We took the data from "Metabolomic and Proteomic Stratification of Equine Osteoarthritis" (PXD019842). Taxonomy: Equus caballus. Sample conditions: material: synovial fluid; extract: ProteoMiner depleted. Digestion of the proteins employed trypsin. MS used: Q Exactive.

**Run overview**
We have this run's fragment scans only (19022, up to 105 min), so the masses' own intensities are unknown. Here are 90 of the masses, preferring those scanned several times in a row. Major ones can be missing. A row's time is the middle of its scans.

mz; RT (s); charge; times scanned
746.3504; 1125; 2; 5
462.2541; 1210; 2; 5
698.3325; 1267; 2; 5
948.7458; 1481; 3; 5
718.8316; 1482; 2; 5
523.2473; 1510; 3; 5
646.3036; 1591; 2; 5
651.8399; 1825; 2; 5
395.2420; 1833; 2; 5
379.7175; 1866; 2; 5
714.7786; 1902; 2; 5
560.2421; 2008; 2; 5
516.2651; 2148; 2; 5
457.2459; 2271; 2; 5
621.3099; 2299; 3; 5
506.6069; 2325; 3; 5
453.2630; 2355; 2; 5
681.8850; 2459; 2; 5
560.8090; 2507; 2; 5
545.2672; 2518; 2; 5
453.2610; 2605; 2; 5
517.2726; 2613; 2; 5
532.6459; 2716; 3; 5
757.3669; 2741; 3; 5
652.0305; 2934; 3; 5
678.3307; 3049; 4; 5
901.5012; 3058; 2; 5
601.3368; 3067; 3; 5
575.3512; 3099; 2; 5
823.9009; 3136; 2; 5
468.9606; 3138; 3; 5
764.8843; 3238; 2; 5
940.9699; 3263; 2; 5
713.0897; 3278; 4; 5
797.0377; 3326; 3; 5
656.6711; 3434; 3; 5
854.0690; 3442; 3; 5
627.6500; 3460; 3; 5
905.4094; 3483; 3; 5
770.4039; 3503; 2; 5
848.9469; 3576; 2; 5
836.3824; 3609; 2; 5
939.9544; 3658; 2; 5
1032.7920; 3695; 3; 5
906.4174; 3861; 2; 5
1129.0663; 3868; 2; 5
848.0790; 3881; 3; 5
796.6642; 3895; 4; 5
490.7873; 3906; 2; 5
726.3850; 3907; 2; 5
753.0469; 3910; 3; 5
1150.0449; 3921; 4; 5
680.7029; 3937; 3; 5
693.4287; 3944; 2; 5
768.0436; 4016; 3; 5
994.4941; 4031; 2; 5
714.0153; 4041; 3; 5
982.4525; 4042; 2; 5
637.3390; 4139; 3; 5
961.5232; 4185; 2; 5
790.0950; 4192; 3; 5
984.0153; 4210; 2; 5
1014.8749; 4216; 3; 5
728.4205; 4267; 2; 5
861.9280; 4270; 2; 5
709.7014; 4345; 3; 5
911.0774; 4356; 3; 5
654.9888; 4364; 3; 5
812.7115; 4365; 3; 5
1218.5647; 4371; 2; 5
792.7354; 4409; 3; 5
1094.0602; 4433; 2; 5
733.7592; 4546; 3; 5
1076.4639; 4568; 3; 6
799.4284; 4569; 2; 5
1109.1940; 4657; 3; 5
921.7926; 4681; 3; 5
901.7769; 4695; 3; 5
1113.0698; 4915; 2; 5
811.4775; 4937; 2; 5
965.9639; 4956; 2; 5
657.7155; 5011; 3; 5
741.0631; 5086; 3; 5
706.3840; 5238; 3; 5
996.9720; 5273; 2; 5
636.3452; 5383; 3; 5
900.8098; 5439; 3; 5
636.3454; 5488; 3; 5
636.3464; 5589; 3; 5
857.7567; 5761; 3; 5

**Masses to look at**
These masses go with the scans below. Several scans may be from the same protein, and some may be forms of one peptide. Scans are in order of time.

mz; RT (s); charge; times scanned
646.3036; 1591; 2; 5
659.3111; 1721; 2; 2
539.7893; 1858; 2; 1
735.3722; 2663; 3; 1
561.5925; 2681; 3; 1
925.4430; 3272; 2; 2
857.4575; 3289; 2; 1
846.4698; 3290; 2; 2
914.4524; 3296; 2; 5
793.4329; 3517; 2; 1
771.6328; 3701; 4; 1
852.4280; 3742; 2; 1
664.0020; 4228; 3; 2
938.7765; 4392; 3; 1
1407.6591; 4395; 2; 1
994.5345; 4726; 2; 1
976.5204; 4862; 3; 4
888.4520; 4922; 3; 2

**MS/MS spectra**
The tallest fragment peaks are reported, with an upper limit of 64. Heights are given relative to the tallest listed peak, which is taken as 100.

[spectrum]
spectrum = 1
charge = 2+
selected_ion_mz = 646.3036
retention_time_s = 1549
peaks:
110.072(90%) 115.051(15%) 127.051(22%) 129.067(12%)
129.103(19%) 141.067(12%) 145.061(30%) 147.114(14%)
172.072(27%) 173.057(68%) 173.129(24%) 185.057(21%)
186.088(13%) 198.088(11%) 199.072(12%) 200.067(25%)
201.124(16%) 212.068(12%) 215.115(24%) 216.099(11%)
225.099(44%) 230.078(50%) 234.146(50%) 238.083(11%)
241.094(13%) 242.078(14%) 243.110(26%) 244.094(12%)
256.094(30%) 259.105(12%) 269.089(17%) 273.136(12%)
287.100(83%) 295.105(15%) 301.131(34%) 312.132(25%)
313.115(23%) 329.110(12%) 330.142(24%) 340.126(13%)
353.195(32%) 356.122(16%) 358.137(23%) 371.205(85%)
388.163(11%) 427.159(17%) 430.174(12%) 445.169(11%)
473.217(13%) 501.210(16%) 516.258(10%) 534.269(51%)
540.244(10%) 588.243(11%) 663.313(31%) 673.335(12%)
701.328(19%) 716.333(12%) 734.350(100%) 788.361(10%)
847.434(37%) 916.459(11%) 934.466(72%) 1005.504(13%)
Assigned peaks: y6 (734.350) | H immonium (110.072) | y3 (371.205) | b4 (287.100) | y8 (934.466) | b2 (173.057) | y4 (534.269) | b3 (230.078) | y2 (234.146) | int HS (225.099) | y7 (847.434) | int YH (301.131) | y3-H2O (353.195) | y5 (663.313) | a2 (145.061) | int GGG (172.072) | int GGGA (243.110) | a5 (330.142) | int SL-CO (173.129) | b5 (358.137) | y1-H2O (129.103) | b6-H2O (427.159) | b4-H2O (269.089) | int AEYH (501.210) | int SL (201.124) | int GG (115.051) | y1 (147.114) | int GGA (186.088) | b5-H2O (340.126) | y9 (1005.504) | int GA (129.067) | b3-H2O (212.068) | a4 (259.105) | y6-H2O (716.333) | int EYH (430.174) | int YH-CO (273.136) | int YHS (388.163) | y8-H2O (916.459) | int GAS (216.099) | int GAS-H2O (198.088) | b6 (445.169) | b7-H2O (540.244) | y4-H2O (516.258)
Top candidate: DGGGASLAEYHSK
Confidence: near certain, 99%
Protein: Apolipoprotein A-I (APOA1, A0A9L0RR06)

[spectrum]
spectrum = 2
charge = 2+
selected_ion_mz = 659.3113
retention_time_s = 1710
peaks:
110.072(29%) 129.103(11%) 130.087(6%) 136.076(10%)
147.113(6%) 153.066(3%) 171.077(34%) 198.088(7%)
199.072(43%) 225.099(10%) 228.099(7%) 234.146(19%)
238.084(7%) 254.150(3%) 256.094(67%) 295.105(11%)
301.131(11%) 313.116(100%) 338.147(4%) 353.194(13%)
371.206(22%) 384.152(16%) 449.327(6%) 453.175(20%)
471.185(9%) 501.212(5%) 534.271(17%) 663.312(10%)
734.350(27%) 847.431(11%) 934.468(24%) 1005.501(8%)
Relative to scan 1, the neutral mass is about 26.02 Da heavier. The peaks in common include that scan's y2, y3, y4, y5, y6, y7, y8 and y9. Moved by the same mass: scan 1's b2 to 199.072, b3 to 256.094, b4 to 313.116, b5 to 384.152, b6 to 471.185.
Assigned peaks: b4 (313.116) | b3 (256.094) | b2 (199.072) | a2 (171.077) | H immonium (110.072) | y6 (734.350) | y8 (934.468) | y3 (371.206) | b6-H2O (453.175) | y2 (234.146) | y4 (534.271) | b5 (384.152) | y3-H2O (353.194) | int YH (301.131) | y1-H2O (129.103) | b4-H2O (295.105) | y7 (847.431) | Y immonium (136.076) | y5 (663.312) | int HS (225.099) | b6 (471.185) | y9 (1005.501) | b3-H2O (238.084) | a3 (228.099) | y1-NH3 (130.087) | y1 (147.113) | int AEYH (501.212)
Top candidate: (+26.02)-DGGGASLAEYHSK
Confidence: very likely, 90%
Protein: Apolipoprotein A-I (APOA1, A0A9L0RR06)

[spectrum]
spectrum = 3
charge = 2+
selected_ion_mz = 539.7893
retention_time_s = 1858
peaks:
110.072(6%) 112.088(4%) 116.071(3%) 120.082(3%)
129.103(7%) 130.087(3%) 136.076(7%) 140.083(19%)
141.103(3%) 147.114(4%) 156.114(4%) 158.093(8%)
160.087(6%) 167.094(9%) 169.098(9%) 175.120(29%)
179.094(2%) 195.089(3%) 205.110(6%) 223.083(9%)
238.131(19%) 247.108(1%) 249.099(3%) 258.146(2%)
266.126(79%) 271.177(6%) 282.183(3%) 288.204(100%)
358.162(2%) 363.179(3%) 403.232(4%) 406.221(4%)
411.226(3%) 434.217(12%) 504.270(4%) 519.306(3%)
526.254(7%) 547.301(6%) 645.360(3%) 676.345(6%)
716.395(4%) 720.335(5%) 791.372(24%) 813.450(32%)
Assigned peaks: y2 (288.204) | b2 (266.126) | y7 (813.450) | y1 (175.120) | b7 (791.372) | a2 (238.131) | b4 (434.217) | int PA (169.098) | y1-NH3 (158.093) | int PALED (526.254) | b5 (547.301) | b6 (676.345) | y2-NH3 (271.177) | H immonium (110.072) | y8^2 (504.270) | a4 (406.221) | y3 (403.232) | y6 (716.395) | R-NH3 immonium (112.088) | int PAL (282.183) | a5 (519.306) | b3 (363.179) | y5 (645.360) | int PALE (411.226) | int PA-CO (141.103) | int LED (358.162)
Top candidate: AH(+57.02)PALEDLR
Confidence: likely, 65%
Not ruled out: (+57.02)-AHPALEDLR (long shot, 10%)
Too few site-determining ions to place the modification firmly.
Protein: Apolipoprotein A-I (APOA1, A0A9L0RR06), if the peptide is right

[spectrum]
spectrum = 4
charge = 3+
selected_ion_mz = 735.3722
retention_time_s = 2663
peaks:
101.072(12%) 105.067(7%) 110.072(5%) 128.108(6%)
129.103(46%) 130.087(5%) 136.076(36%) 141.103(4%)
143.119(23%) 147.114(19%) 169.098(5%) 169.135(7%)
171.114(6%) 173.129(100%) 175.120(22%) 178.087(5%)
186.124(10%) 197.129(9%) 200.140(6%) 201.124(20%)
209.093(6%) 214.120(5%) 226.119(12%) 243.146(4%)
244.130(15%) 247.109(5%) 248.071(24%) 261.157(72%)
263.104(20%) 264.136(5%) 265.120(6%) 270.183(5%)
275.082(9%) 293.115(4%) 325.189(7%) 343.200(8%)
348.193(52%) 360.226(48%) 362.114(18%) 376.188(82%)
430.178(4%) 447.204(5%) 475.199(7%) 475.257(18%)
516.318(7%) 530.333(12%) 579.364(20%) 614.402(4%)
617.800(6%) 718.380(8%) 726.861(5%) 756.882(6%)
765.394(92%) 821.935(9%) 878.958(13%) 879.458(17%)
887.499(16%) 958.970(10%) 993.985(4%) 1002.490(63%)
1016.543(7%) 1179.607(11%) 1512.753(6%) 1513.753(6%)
Assigned peaks: a2 (173.129) | y13^2 (765.394) | y17^2 (1002.490) | y1 (175.120) | b2 (201.124) | int SC(+57.02)N (362.114) | y15^2 isotope (879.458) | int VSG (244.130) | y15^2 (878.958) | int VSG-H2O (226.119) | y16^2 (958.970) | y14^2 (821.935) | int VVSG (343.200) | int SC(+57.02)NI (475.199) | int NIP (325.189) | y4 (516.318) | y10^2 (617.800) | y13-NH3^2 (756.882) | y13-NH3 isotope (1513.753) | y13-NH3 (1512.753) | b4-H2O (430.178) | y17-NH3^2 (993.985)
Top candidate: TVSC(+57.02)NIPVVSGREC(+57.02)EEVIR
Confidence: very likely, 90%
Protein: Fibrinogen beta chain (FGB, F6PH38)

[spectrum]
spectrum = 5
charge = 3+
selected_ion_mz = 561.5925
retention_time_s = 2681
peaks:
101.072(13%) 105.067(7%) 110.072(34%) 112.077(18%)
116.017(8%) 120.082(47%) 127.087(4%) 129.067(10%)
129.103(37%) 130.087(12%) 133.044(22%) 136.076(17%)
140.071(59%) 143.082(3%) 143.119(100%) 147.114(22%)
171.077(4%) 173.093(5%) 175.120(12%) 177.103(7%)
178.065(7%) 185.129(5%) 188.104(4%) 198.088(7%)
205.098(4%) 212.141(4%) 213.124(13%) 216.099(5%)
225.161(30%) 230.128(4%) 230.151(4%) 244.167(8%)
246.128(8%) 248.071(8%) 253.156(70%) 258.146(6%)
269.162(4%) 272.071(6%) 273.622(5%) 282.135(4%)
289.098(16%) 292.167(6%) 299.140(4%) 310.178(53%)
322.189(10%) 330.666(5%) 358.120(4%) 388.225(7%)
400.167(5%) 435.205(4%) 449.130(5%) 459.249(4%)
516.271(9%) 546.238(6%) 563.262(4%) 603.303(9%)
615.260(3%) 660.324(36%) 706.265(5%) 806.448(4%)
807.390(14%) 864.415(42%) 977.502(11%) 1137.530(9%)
Assigned peaks: a1 (143.119) | F immonium (120.082) | y8 (864.415) | y6 (660.324) | H immonium (110.072) | C(cam) immonium (133.044) | int C(+57.02)Q (289.098) | y7 (807.390) | Q immonium (101.072) | y1 (175.120) | y9 (977.502) | y2 (322.189) | y4 (516.271) | y10 (1137.530) | y5 (603.303) | int SC(+57.02) (248.071) | int GF-CO (177.103) | b2 (258.146) | b4 (546.238) | int C(+57.02)QC(+57.02) (449.130) | b3-H2O (400.167) | y6^2 (330.666) | b5 (706.265) | a2 (230.151) | int GF (205.098) | y3^2 (230.128) | y3 (459.249)
Top candidate: (+57.02)-LSC(+57.02)QC(+57.02)LGFGSGHFR
Confidence: likely, 70%
Protein: Fibronectin (FN1, Q28377), if the peptide is right

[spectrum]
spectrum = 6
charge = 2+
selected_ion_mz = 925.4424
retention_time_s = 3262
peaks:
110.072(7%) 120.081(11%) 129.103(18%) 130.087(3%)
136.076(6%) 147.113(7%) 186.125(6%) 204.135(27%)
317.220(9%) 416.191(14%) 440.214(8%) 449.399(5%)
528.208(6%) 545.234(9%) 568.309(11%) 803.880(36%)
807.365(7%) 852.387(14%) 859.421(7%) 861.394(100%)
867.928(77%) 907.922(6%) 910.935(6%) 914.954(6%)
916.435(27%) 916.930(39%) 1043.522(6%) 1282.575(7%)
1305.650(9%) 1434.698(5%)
Assigned peaks: -
Top candidate: unidentified

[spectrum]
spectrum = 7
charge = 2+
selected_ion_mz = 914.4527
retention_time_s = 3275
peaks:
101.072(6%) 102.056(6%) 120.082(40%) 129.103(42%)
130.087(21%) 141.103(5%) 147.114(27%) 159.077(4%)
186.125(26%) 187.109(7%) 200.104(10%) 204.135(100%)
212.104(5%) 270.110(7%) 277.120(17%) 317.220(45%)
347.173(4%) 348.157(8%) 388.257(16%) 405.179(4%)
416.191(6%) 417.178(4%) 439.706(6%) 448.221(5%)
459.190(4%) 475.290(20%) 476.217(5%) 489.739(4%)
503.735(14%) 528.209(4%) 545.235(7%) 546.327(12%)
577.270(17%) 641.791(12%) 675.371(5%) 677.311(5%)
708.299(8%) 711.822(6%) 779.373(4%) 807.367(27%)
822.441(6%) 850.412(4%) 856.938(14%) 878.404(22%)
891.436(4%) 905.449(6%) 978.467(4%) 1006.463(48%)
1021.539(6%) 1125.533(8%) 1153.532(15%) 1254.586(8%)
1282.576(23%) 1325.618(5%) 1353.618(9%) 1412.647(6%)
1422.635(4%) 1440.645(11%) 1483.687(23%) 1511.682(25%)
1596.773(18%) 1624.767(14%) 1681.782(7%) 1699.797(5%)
Assigned peaks: y2 (204.135) | b9 (1006.463) | y3 (317.220) | y1-H2O (129.103) | F immonium (120.082) | b7 (807.367) | y1 (147.114) | y2-H2O (186.125) | b14 (1511.682) | b11 (1282.576) | a14 (1483.687) | b8 (878.404) | y1-NH3 (130.087) | y5 (475.290) | a15 (1596.773) | b10^2 (577.270) | int FE (277.120) | y4 (388.257) | b10 (1153.532) | b15 (1624.767) | b9^2 (503.735) | y16^2 (856.938) | y6 (546.327) | b11^2 (641.791) | b13 (1440.645) | int AQ (200.104) | b12 (1353.618) | b6 (708.299) | int FEA (348.157) | a11 (1254.586) | a10 (1125.533) | b16 (1681.782) | b5 (545.235) | y2-NH3 (187.109) | b8^2 (439.706) | b4 (416.191) | y8 (822.441) | Q immonium (101.072) | y10 (1021.539) | b13-H2O^2 (711.822) | a13 (1412.647) | prec-H2O^2 (905.449) | E immonium (102.056) | a12 (1325.618) | int AQFE (476.217) | b12^2 (677.311) | y7 (675.371) | a9 (978.467) | a7 (779.373) | int AS (159.077) | int AQF (347.173) | b13-H2O (1422.635) | int QFE (405.179) | a8 (850.412) | b5-NH3 (528.209)
Top candidate: DSGREYVAQFEASALGK
Confidence: near certain, 99%
Protein: Apolipoprotein A-I (APOA1, A0A9L0RR06)

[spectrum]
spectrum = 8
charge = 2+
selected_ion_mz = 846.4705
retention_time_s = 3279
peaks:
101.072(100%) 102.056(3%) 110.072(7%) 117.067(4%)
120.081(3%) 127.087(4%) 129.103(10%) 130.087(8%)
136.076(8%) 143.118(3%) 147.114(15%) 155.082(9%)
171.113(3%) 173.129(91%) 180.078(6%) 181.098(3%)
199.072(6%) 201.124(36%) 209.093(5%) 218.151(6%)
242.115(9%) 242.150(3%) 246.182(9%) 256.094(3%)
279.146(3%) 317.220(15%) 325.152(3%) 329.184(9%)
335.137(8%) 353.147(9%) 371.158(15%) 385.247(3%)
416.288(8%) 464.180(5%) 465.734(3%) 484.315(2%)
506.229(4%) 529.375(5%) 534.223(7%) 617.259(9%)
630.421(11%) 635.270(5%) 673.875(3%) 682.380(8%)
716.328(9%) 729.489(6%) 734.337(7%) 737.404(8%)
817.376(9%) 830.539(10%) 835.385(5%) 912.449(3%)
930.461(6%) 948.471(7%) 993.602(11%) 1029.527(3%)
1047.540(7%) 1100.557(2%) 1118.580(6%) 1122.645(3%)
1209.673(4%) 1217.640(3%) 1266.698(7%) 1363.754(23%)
Assigned peaks: Q immonium (101.072) | a2 (173.129) | b2 (201.124) | y13 (1363.754) | y1 (147.114) | int PGSE (371.158) | y3 (317.220) | y6 (630.421) | y9 (993.602) | y8 (830.539) | y1-H2O (129.103) | y2 (246.182) | int PG (155.082) | int PGS (242.115) | b3 (329.184) | y13^2 (682.380) | Y immonium (136.076) | y1-NH3 (130.087) | y14-H2O^2 (737.404) | y4 (416.288) | int PGSEY (534.223) | y12 (1266.698) | y7 (729.489) | int PGSEYT (635.270) | y5 (529.375) | int PG-CO (127.087) | y11 (1209.673) | int VA-CO (143.118) | int LQ (242.150) | E immonium (102.056) | int TLVA (385.247) | y10 (1122.645) | int VA (171.113)
Top candidate: SLQPGSEYTVTLVAVK
Confidence: near certain, 99%
Protein: Fibronectin (FN1, Q28377)

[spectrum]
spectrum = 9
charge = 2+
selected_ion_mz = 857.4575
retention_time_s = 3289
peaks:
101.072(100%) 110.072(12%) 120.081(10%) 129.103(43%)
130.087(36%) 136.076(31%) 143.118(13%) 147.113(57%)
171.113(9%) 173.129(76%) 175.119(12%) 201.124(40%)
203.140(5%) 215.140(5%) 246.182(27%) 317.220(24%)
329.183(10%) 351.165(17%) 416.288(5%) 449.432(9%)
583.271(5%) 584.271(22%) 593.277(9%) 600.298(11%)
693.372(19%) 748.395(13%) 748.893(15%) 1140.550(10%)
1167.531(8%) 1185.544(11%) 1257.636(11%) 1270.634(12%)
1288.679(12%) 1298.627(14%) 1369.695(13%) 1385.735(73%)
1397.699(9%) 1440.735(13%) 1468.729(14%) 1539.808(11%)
Compared with scan 8, the neutral mass is about 21.97 Da heavier. Shared peaks include that scan's b2, b3, y1, y2, y3 and y4. Shifted by that mass, divided by the ion's charge: scan 8's y12 to 1288.679, y13 to 1385.735, y13^2 to 693.372.
Assigned peaks: Q immonium (101.072) | a2 (173.129) | y13 (1385.735) | y1 (147.113) | y1-H2O (129.103) | b2 (201.124) | y1-NH3 (130.087) | Y immonium (136.076) | y2 (246.182) | y3 (317.220) | y13^2 (693.372) | y14-NH3^2 (748.893) | b14 (1468.729) | b12 (1298.627) | a13 (1369.695) | int VA-CO (143.118) | y14-H2O^2 (748.395) | a14 (1440.735) | a12 (1270.634) | y12 (1288.679) | b11 (1185.544) | b3 (329.183) | b13 (1397.699) | int VA (171.113) | b11-H2O (1167.531) | y4 (416.288) | int TL (215.140)
Top candidate: SLQPGSEYTVTLVAVK plus a sodium ion in place of a proton (+21.982 Da), site not determined
Confidence: very likely, 90%
Protein: Fibronectin (FN1, Q28377)

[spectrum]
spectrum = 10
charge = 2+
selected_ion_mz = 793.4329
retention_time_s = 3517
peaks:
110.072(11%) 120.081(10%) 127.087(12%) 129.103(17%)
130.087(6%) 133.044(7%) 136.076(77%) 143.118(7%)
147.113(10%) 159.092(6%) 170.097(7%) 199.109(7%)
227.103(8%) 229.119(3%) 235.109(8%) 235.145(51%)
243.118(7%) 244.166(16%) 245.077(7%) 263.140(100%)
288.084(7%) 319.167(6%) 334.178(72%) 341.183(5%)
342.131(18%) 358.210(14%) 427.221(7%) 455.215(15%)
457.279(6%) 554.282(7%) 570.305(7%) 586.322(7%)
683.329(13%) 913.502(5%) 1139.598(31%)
Assigned peaks: b2 (263.140) | Y immonium (136.076) | b3 (334.178) | a2 (235.145) | y10 (1139.598) | int PED (342.131) | y1-H2O (129.103) | y2 (244.166) | int LPED (455.215) | y3 (358.210) | int PEDLVE (683.329) | y1 (147.113) | int PE (227.103) | int YA (235.109) | int PEDLV (554.282) | y10^2 (570.305) | y5 (586.322) | int PE-CO (199.109) | int ED (245.077) | y4 (457.279) | y1-NH3 (130.087) | y3-NH3 (341.183) | y8 (913.502) | int DL (229.119)
Top candidate: VYALPEDLVEVNPK
Confidence: near certain, 99%
Protein: Lymphocyte cytosolic protein 1 (LCP1, A0A5F5Q0H5)

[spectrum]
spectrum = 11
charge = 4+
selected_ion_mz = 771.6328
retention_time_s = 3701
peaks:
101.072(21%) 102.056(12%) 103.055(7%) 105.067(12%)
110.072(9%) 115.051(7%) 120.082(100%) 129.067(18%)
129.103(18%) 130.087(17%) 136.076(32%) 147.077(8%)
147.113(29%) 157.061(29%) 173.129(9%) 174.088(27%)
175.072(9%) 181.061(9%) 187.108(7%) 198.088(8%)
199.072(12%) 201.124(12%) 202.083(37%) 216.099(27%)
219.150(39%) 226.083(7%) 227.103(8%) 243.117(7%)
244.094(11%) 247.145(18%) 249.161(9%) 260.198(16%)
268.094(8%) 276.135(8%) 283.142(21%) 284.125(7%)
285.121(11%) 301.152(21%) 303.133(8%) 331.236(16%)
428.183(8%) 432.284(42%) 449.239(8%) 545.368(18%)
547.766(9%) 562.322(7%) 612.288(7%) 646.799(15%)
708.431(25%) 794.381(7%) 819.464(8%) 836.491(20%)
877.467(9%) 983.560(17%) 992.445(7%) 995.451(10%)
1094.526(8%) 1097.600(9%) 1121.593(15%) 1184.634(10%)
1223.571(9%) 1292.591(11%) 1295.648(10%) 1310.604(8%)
Assigned peaks: F immonium (120.082) | y4 (432.284) | b2 (202.083) | Y immonium (136.076) | y1 (147.113) | int SS-H2O (157.061) | a2 (174.088) | int SQ (216.099) | y6 (708.431) | b3-H2O (283.142) | Q immonium (101.072) | b3 (301.152) | y7 (836.491) | y1-H2O (129.103) | y5 (545.368) | y8 (983.560) | y1-NH3 (130.087) | y2 (260.198) | y3 (331.236) | b12-H2O^2 (646.799) | int LS (201.124) | E immonium (102.056) | int SQS-H2O (285.121) | b12-H2O (1292.591) | int NE (244.094) | b9 (995.451) | y10 (1184.634) | H immonium (110.072) | b11 (1223.571) | int LS-CO (173.129) | y9 (1097.600) | b10^2 (547.766) | int SS (175.072) | int SS-CO (147.077) | y7-NH3 (819.464) | b12 (1310.604) | int YITA (449.239) | b10 (1094.526) | int SQS (303.133) | int SQ-H2O (198.088) | int FQ (276.135) | int SV (187.108) | b11^2 (612.288) | int NE-H2O (226.083) | b3-NH3 (284.125)
Top candidate: NSVNELSHNVESISQSSSSNFQYITALK
Confidence: near certain, 99%
Protein: Fibrinogen beta chain (FGB, F6PH38)

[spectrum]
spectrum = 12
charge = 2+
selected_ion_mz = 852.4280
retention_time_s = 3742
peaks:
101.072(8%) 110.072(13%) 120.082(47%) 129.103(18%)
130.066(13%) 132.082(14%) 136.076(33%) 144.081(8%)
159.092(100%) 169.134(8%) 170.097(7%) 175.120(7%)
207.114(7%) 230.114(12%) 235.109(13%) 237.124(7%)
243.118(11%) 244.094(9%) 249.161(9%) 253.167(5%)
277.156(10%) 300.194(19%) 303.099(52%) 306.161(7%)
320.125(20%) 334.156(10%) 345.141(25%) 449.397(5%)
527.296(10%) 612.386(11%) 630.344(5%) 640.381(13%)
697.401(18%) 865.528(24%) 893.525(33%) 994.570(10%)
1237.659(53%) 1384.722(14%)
Assigned peaks: W immonium (159.092) | b11 (1237.659) | F immonium (120.082) | b8 (893.525) | int TQD (345.141) | a8 (865.528) | y2 (320.125) | b6 (697.401) | b12 (1384.722) | b5 (640.381) | int TQ (230.114) | a5 (612.386) | b4 (527.296) | int FW (334.156) | b9 (994.570) | int QD (244.094) | Q immonium (101.072) | int FW-CO (306.161) | b2-NH3 (253.167)
Top candidate: LREQLGPVTQDFWD
Confidence: near certain, 99%
Protein: Apolipoprotein A-I (APOA1, A0A9L0RR06)

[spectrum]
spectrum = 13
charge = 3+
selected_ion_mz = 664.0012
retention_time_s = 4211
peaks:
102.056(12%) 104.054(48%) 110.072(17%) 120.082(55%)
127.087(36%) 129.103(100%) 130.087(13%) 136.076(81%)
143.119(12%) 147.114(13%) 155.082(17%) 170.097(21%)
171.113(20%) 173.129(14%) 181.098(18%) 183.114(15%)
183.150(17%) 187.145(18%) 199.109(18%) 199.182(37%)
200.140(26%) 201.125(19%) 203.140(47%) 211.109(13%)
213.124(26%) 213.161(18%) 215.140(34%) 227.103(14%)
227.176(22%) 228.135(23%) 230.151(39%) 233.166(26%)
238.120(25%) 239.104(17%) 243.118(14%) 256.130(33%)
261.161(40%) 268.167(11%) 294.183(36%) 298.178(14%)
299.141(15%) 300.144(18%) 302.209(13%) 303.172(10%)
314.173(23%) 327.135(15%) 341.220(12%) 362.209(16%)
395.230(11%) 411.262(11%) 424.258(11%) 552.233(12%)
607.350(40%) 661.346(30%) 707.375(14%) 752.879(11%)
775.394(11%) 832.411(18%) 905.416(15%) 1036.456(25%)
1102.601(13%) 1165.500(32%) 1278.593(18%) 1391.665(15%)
Assigned peaks: y1-H2O (129.103) | M immonium (104.054) | y9 (1165.500) | y5 (661.346) | y8 (1036.456) | y10 (1278.593) | y7 (905.416) | y11 (1391.665) | y1 (147.114) | y1-NH3 (130.087) | E immonium (102.056) | y12^2 (752.879)
Top candidate: MGPTVLLIEMEDWRGDK
Confidence: very likely, 90%
Protein: Fibrinogen beta chain (FGB, F6PH38)

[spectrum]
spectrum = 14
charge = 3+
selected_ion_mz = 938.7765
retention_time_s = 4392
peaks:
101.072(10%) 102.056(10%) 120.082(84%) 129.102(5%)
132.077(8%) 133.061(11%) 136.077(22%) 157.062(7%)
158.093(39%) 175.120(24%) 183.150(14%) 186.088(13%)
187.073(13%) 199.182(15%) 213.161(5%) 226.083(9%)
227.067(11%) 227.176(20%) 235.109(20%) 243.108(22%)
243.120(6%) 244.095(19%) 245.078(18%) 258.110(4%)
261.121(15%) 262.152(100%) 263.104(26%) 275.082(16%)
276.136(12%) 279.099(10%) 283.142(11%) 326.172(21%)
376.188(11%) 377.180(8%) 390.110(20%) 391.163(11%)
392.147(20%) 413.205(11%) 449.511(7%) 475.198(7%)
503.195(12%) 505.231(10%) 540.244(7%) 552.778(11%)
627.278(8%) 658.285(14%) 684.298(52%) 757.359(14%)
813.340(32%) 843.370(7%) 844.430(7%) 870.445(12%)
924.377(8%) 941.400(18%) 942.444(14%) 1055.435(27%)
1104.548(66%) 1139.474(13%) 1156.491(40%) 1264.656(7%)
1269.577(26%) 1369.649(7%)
Assigned peaks: y2 (262.152) | F immonium (120.082) | y6 (684.298) | y10 (1156.491) | a2 (158.093) | y7 (813.340) | y9 (1055.435) | int FD (263.104) | y11 (1269.577) | y1 (175.120) | Y immonium (136.077) | int NQ (243.108) | int PLD (326.172) | int FDE (392.147) | int FD-CO (235.109) | int DE (245.078) | y8 (941.400) | int PLDSNM (658.285) | b9 (942.444) | int EG (187.073) | y10-NH3 (1139.474) | b2 (186.088) | int IFD (376.188) | int PLDS (413.205) | int DE-H2O (227.067) | b3 (283.142) | int YD (279.099) | E immonium (102.056) | Q immonium (101.072) | int IFDE (505.231) | y3 (377.180) | y5 (627.278) | y8-NH3 (924.377) | y4 (540.244) | b8 (843.370) | int VI (213.161) | int QE (258.110)
Top candidate: NAPLDSNMVIFDEVITNQEGSYDSR
Confidence: near certain, 99%
Protein: Complement C1q subcomponent subunit A (C1QA, A0A9L0RPF6)

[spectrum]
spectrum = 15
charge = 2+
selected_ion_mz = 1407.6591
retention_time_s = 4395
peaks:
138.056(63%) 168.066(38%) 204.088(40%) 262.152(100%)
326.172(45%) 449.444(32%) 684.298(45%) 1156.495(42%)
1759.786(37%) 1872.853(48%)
The same neutral mass as scan 14, in a different charge state and at about the same time. Shared peaks include that scan's y2, y6 and y10.
Assigned peaks: y2 (262.152) | int PLD (326.172) | y6 (684.298) | y10 (1156.495) | y15 (1759.786)
Top candidate: NAPLDSNMVIFDEVITNQEGSYDSR
Confidence: toss-up, 60%
Protein: Complement C1q subcomponent subunit A (C1QA, A0A9L0RPF6), if the peptide is right

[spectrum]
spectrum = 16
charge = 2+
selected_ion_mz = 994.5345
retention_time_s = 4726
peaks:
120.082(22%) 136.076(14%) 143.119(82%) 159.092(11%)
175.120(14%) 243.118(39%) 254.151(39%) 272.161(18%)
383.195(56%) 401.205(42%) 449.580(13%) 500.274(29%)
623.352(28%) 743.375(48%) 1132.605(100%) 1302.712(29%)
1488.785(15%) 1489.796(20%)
Assigned peaks: -
Top candidate: none found

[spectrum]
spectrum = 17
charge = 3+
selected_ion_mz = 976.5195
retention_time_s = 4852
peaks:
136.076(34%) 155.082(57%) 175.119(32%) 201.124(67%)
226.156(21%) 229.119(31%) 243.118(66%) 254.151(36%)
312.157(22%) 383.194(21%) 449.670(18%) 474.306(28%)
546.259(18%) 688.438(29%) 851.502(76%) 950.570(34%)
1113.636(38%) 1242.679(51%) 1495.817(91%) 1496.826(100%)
Assigned peaks: y13 isotope (1496.826) | y13 (1495.817) | y7 (851.502) | a2 (201.124) | int PG (155.082) | y10 (1242.679) | y9 (1113.636) | int PGV (254.151) | Y immonium (136.076) | y8 (950.570) | y1 (175.119) | b2 (229.119) | y6 (688.438) | y4 (474.306) | b3-H2O (312.157) | int PGVE (383.194) | int PGVEY (546.259)
Top candidate: EVTSDSGSIVVSGLTPGVEYVYTISVLR
Confidence: very likely, 90%
Protein: Fibronectin (FN1, Q28377)

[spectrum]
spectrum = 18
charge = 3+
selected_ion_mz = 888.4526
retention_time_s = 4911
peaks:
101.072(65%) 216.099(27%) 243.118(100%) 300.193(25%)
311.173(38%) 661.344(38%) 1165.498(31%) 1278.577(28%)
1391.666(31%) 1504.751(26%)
Against scan 13, this peptide measures about 673.35 Da heavier. Recurring here: scan 13's y5, y9, y10 and y11.
Assigned peaks: Q immonium (101.072) | y5 (661.344) | b3-H2O (311.173) | y9 (1165.498) | y11 (1391.666) | y10 (1278.577) | int SQ (216.099) | y12 (1504.751)
Top candidate: ISQLTMMGPTVLLIEMEDWRGDK
Confidence: toss-up, 60%
Protein: Fibrinogen beta chain (FGB, F6PH38), if the peptide is right

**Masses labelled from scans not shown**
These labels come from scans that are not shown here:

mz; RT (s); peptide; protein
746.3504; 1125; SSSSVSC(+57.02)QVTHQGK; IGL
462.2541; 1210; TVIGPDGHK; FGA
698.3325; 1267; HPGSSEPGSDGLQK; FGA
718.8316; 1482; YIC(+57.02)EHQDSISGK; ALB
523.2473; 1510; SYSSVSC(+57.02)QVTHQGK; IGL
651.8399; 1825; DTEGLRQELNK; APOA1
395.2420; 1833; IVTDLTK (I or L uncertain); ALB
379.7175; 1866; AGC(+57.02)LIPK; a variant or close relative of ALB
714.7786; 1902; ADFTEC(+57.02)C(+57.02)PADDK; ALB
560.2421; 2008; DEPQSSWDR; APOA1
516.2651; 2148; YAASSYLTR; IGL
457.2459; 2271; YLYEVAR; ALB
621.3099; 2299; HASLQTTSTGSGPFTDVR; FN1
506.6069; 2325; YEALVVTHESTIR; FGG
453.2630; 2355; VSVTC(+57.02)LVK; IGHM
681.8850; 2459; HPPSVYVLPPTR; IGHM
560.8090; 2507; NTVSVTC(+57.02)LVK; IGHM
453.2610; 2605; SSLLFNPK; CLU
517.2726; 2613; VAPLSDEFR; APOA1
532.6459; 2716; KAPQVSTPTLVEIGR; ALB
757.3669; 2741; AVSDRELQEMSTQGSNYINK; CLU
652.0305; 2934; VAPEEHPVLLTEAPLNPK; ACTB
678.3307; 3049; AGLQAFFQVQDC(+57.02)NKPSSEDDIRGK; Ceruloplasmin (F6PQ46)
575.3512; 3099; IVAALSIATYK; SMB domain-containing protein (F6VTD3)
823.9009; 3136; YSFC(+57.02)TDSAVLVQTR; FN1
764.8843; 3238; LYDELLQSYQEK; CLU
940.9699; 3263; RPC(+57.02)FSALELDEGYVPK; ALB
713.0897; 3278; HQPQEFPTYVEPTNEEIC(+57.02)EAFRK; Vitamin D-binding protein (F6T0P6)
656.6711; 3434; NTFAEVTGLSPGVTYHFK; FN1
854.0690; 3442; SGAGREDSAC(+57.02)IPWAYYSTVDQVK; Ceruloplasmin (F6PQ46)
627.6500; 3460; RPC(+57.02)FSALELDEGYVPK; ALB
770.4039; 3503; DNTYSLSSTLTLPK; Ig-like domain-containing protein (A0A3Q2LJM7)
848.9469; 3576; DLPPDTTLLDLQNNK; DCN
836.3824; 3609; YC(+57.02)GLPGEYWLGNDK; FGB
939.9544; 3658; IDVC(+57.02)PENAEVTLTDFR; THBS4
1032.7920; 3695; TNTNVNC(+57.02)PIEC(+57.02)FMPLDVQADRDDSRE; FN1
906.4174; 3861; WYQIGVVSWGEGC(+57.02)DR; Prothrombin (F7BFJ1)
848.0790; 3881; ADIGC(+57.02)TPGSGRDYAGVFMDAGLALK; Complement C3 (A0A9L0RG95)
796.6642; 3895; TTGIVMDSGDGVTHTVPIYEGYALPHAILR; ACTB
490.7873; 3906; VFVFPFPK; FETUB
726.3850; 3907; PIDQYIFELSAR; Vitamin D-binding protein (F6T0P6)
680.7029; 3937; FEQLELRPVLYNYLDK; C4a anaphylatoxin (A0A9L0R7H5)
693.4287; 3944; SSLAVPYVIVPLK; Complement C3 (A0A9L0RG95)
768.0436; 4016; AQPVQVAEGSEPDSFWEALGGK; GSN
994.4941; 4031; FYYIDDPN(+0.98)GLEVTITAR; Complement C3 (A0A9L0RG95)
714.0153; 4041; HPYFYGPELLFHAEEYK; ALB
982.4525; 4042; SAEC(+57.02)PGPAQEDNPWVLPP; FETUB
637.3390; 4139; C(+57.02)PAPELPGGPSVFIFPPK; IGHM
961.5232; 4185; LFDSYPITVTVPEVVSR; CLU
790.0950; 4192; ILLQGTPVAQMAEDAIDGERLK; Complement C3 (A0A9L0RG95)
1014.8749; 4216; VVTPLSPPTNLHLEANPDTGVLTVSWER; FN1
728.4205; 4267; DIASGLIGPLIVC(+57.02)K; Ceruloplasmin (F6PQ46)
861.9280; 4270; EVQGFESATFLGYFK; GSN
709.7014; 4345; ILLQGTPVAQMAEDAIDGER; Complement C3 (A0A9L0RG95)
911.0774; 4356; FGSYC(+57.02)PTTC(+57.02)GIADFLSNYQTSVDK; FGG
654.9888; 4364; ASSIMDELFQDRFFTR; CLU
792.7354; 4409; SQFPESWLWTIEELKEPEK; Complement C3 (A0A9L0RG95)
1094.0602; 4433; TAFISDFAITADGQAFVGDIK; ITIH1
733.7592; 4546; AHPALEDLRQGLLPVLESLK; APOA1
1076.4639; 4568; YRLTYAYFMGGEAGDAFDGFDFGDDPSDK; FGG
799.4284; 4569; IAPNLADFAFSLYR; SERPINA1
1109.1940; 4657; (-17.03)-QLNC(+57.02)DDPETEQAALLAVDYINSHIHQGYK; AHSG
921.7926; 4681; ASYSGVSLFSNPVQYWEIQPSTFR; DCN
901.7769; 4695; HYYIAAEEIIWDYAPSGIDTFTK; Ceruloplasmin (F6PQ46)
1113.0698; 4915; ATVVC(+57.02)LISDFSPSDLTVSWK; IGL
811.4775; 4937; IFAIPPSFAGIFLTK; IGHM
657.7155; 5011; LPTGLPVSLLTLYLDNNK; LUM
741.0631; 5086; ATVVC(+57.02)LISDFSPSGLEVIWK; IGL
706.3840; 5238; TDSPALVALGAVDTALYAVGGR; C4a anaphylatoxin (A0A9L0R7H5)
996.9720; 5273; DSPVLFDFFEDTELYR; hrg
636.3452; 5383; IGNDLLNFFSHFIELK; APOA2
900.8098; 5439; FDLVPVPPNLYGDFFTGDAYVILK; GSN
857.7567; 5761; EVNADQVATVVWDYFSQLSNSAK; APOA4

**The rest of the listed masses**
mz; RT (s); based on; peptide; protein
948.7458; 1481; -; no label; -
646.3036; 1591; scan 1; DGGGASLAEYHSK; APOA1
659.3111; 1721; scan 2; (+26.02)-DGGGASLAEYHSK; APOA1
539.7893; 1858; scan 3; AH(+57.02)PALEDLR (uncertain); APOA1, if the peptide is right
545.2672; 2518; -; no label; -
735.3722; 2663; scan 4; TVSC(+57.02)NIPVVSGREC(+57.02)EEVIR; FGB
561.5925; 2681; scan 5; (+57.02)-LSC(+57.02)QC(+57.02)LGFGSGHFR (uncertain); FN1, if the peptide is right
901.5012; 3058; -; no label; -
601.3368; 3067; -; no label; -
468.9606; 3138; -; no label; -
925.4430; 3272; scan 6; no label; -
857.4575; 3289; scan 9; SLQPGSEYTVTLVAVK with a sodium ion in place of a proton (+21.982 Da) (unlocalised); FN1
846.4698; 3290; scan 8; SLQPGSEYTVTLVAVK; FN1
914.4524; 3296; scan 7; DSGREYVAQFEASALGK; APOA1
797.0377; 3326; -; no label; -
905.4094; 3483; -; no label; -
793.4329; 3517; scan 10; VYALPEDLVEVNPK; LCP1
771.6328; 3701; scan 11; NSVNELSHNVESISQSSSSNFQYITALK; FGB
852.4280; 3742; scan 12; LREQLGPVTQDFWD; APOA1
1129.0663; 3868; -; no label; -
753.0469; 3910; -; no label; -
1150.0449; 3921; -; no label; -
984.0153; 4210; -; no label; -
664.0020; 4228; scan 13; MGPTVLLIEMEDWRGDK; FGB
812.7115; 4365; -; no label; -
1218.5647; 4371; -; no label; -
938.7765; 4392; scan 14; NAPLDSNMVIFDEVITNQEGSYDSR; C1QA
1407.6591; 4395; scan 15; NAPLDSNMVIFDEVITNQEGSYDSR (uncertain); C1QA, if the peptide is right
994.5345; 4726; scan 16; no label; -
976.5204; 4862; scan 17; EVTSDSGSIVVSGLTPGVEYVYTISVLR; FN1
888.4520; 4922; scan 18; ISQLTMMGPTVLLIEMEDWRGDK (uncertain); FGB, if the peptide is right
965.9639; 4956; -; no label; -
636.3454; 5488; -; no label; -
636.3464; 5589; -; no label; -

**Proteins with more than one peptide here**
- Scans 1, 2, 7 and 12: 3 peptides of Apolipoprotein A-I (APOA1, A0A9L0RR06). These scans cover residues 47-63, 83-96 and 191-203 of its 251 residues. Scan 3 may belong here too.
- Scans 4, 11 and 13: 3 peptides of Fibrinogen beta chain (FGB, F6PH38). These scans cover residues 129-156, 232-250 and 339-355 of its 495 residues. Scan 18 may belong here too.
- Scans 8, 9 and 17: 2 peptides of Fibronectin (FN1, Q28377). These scans cover residues 1055-1070 and 1130-1157 of its 2477 residues. Scan 5 may belong here too.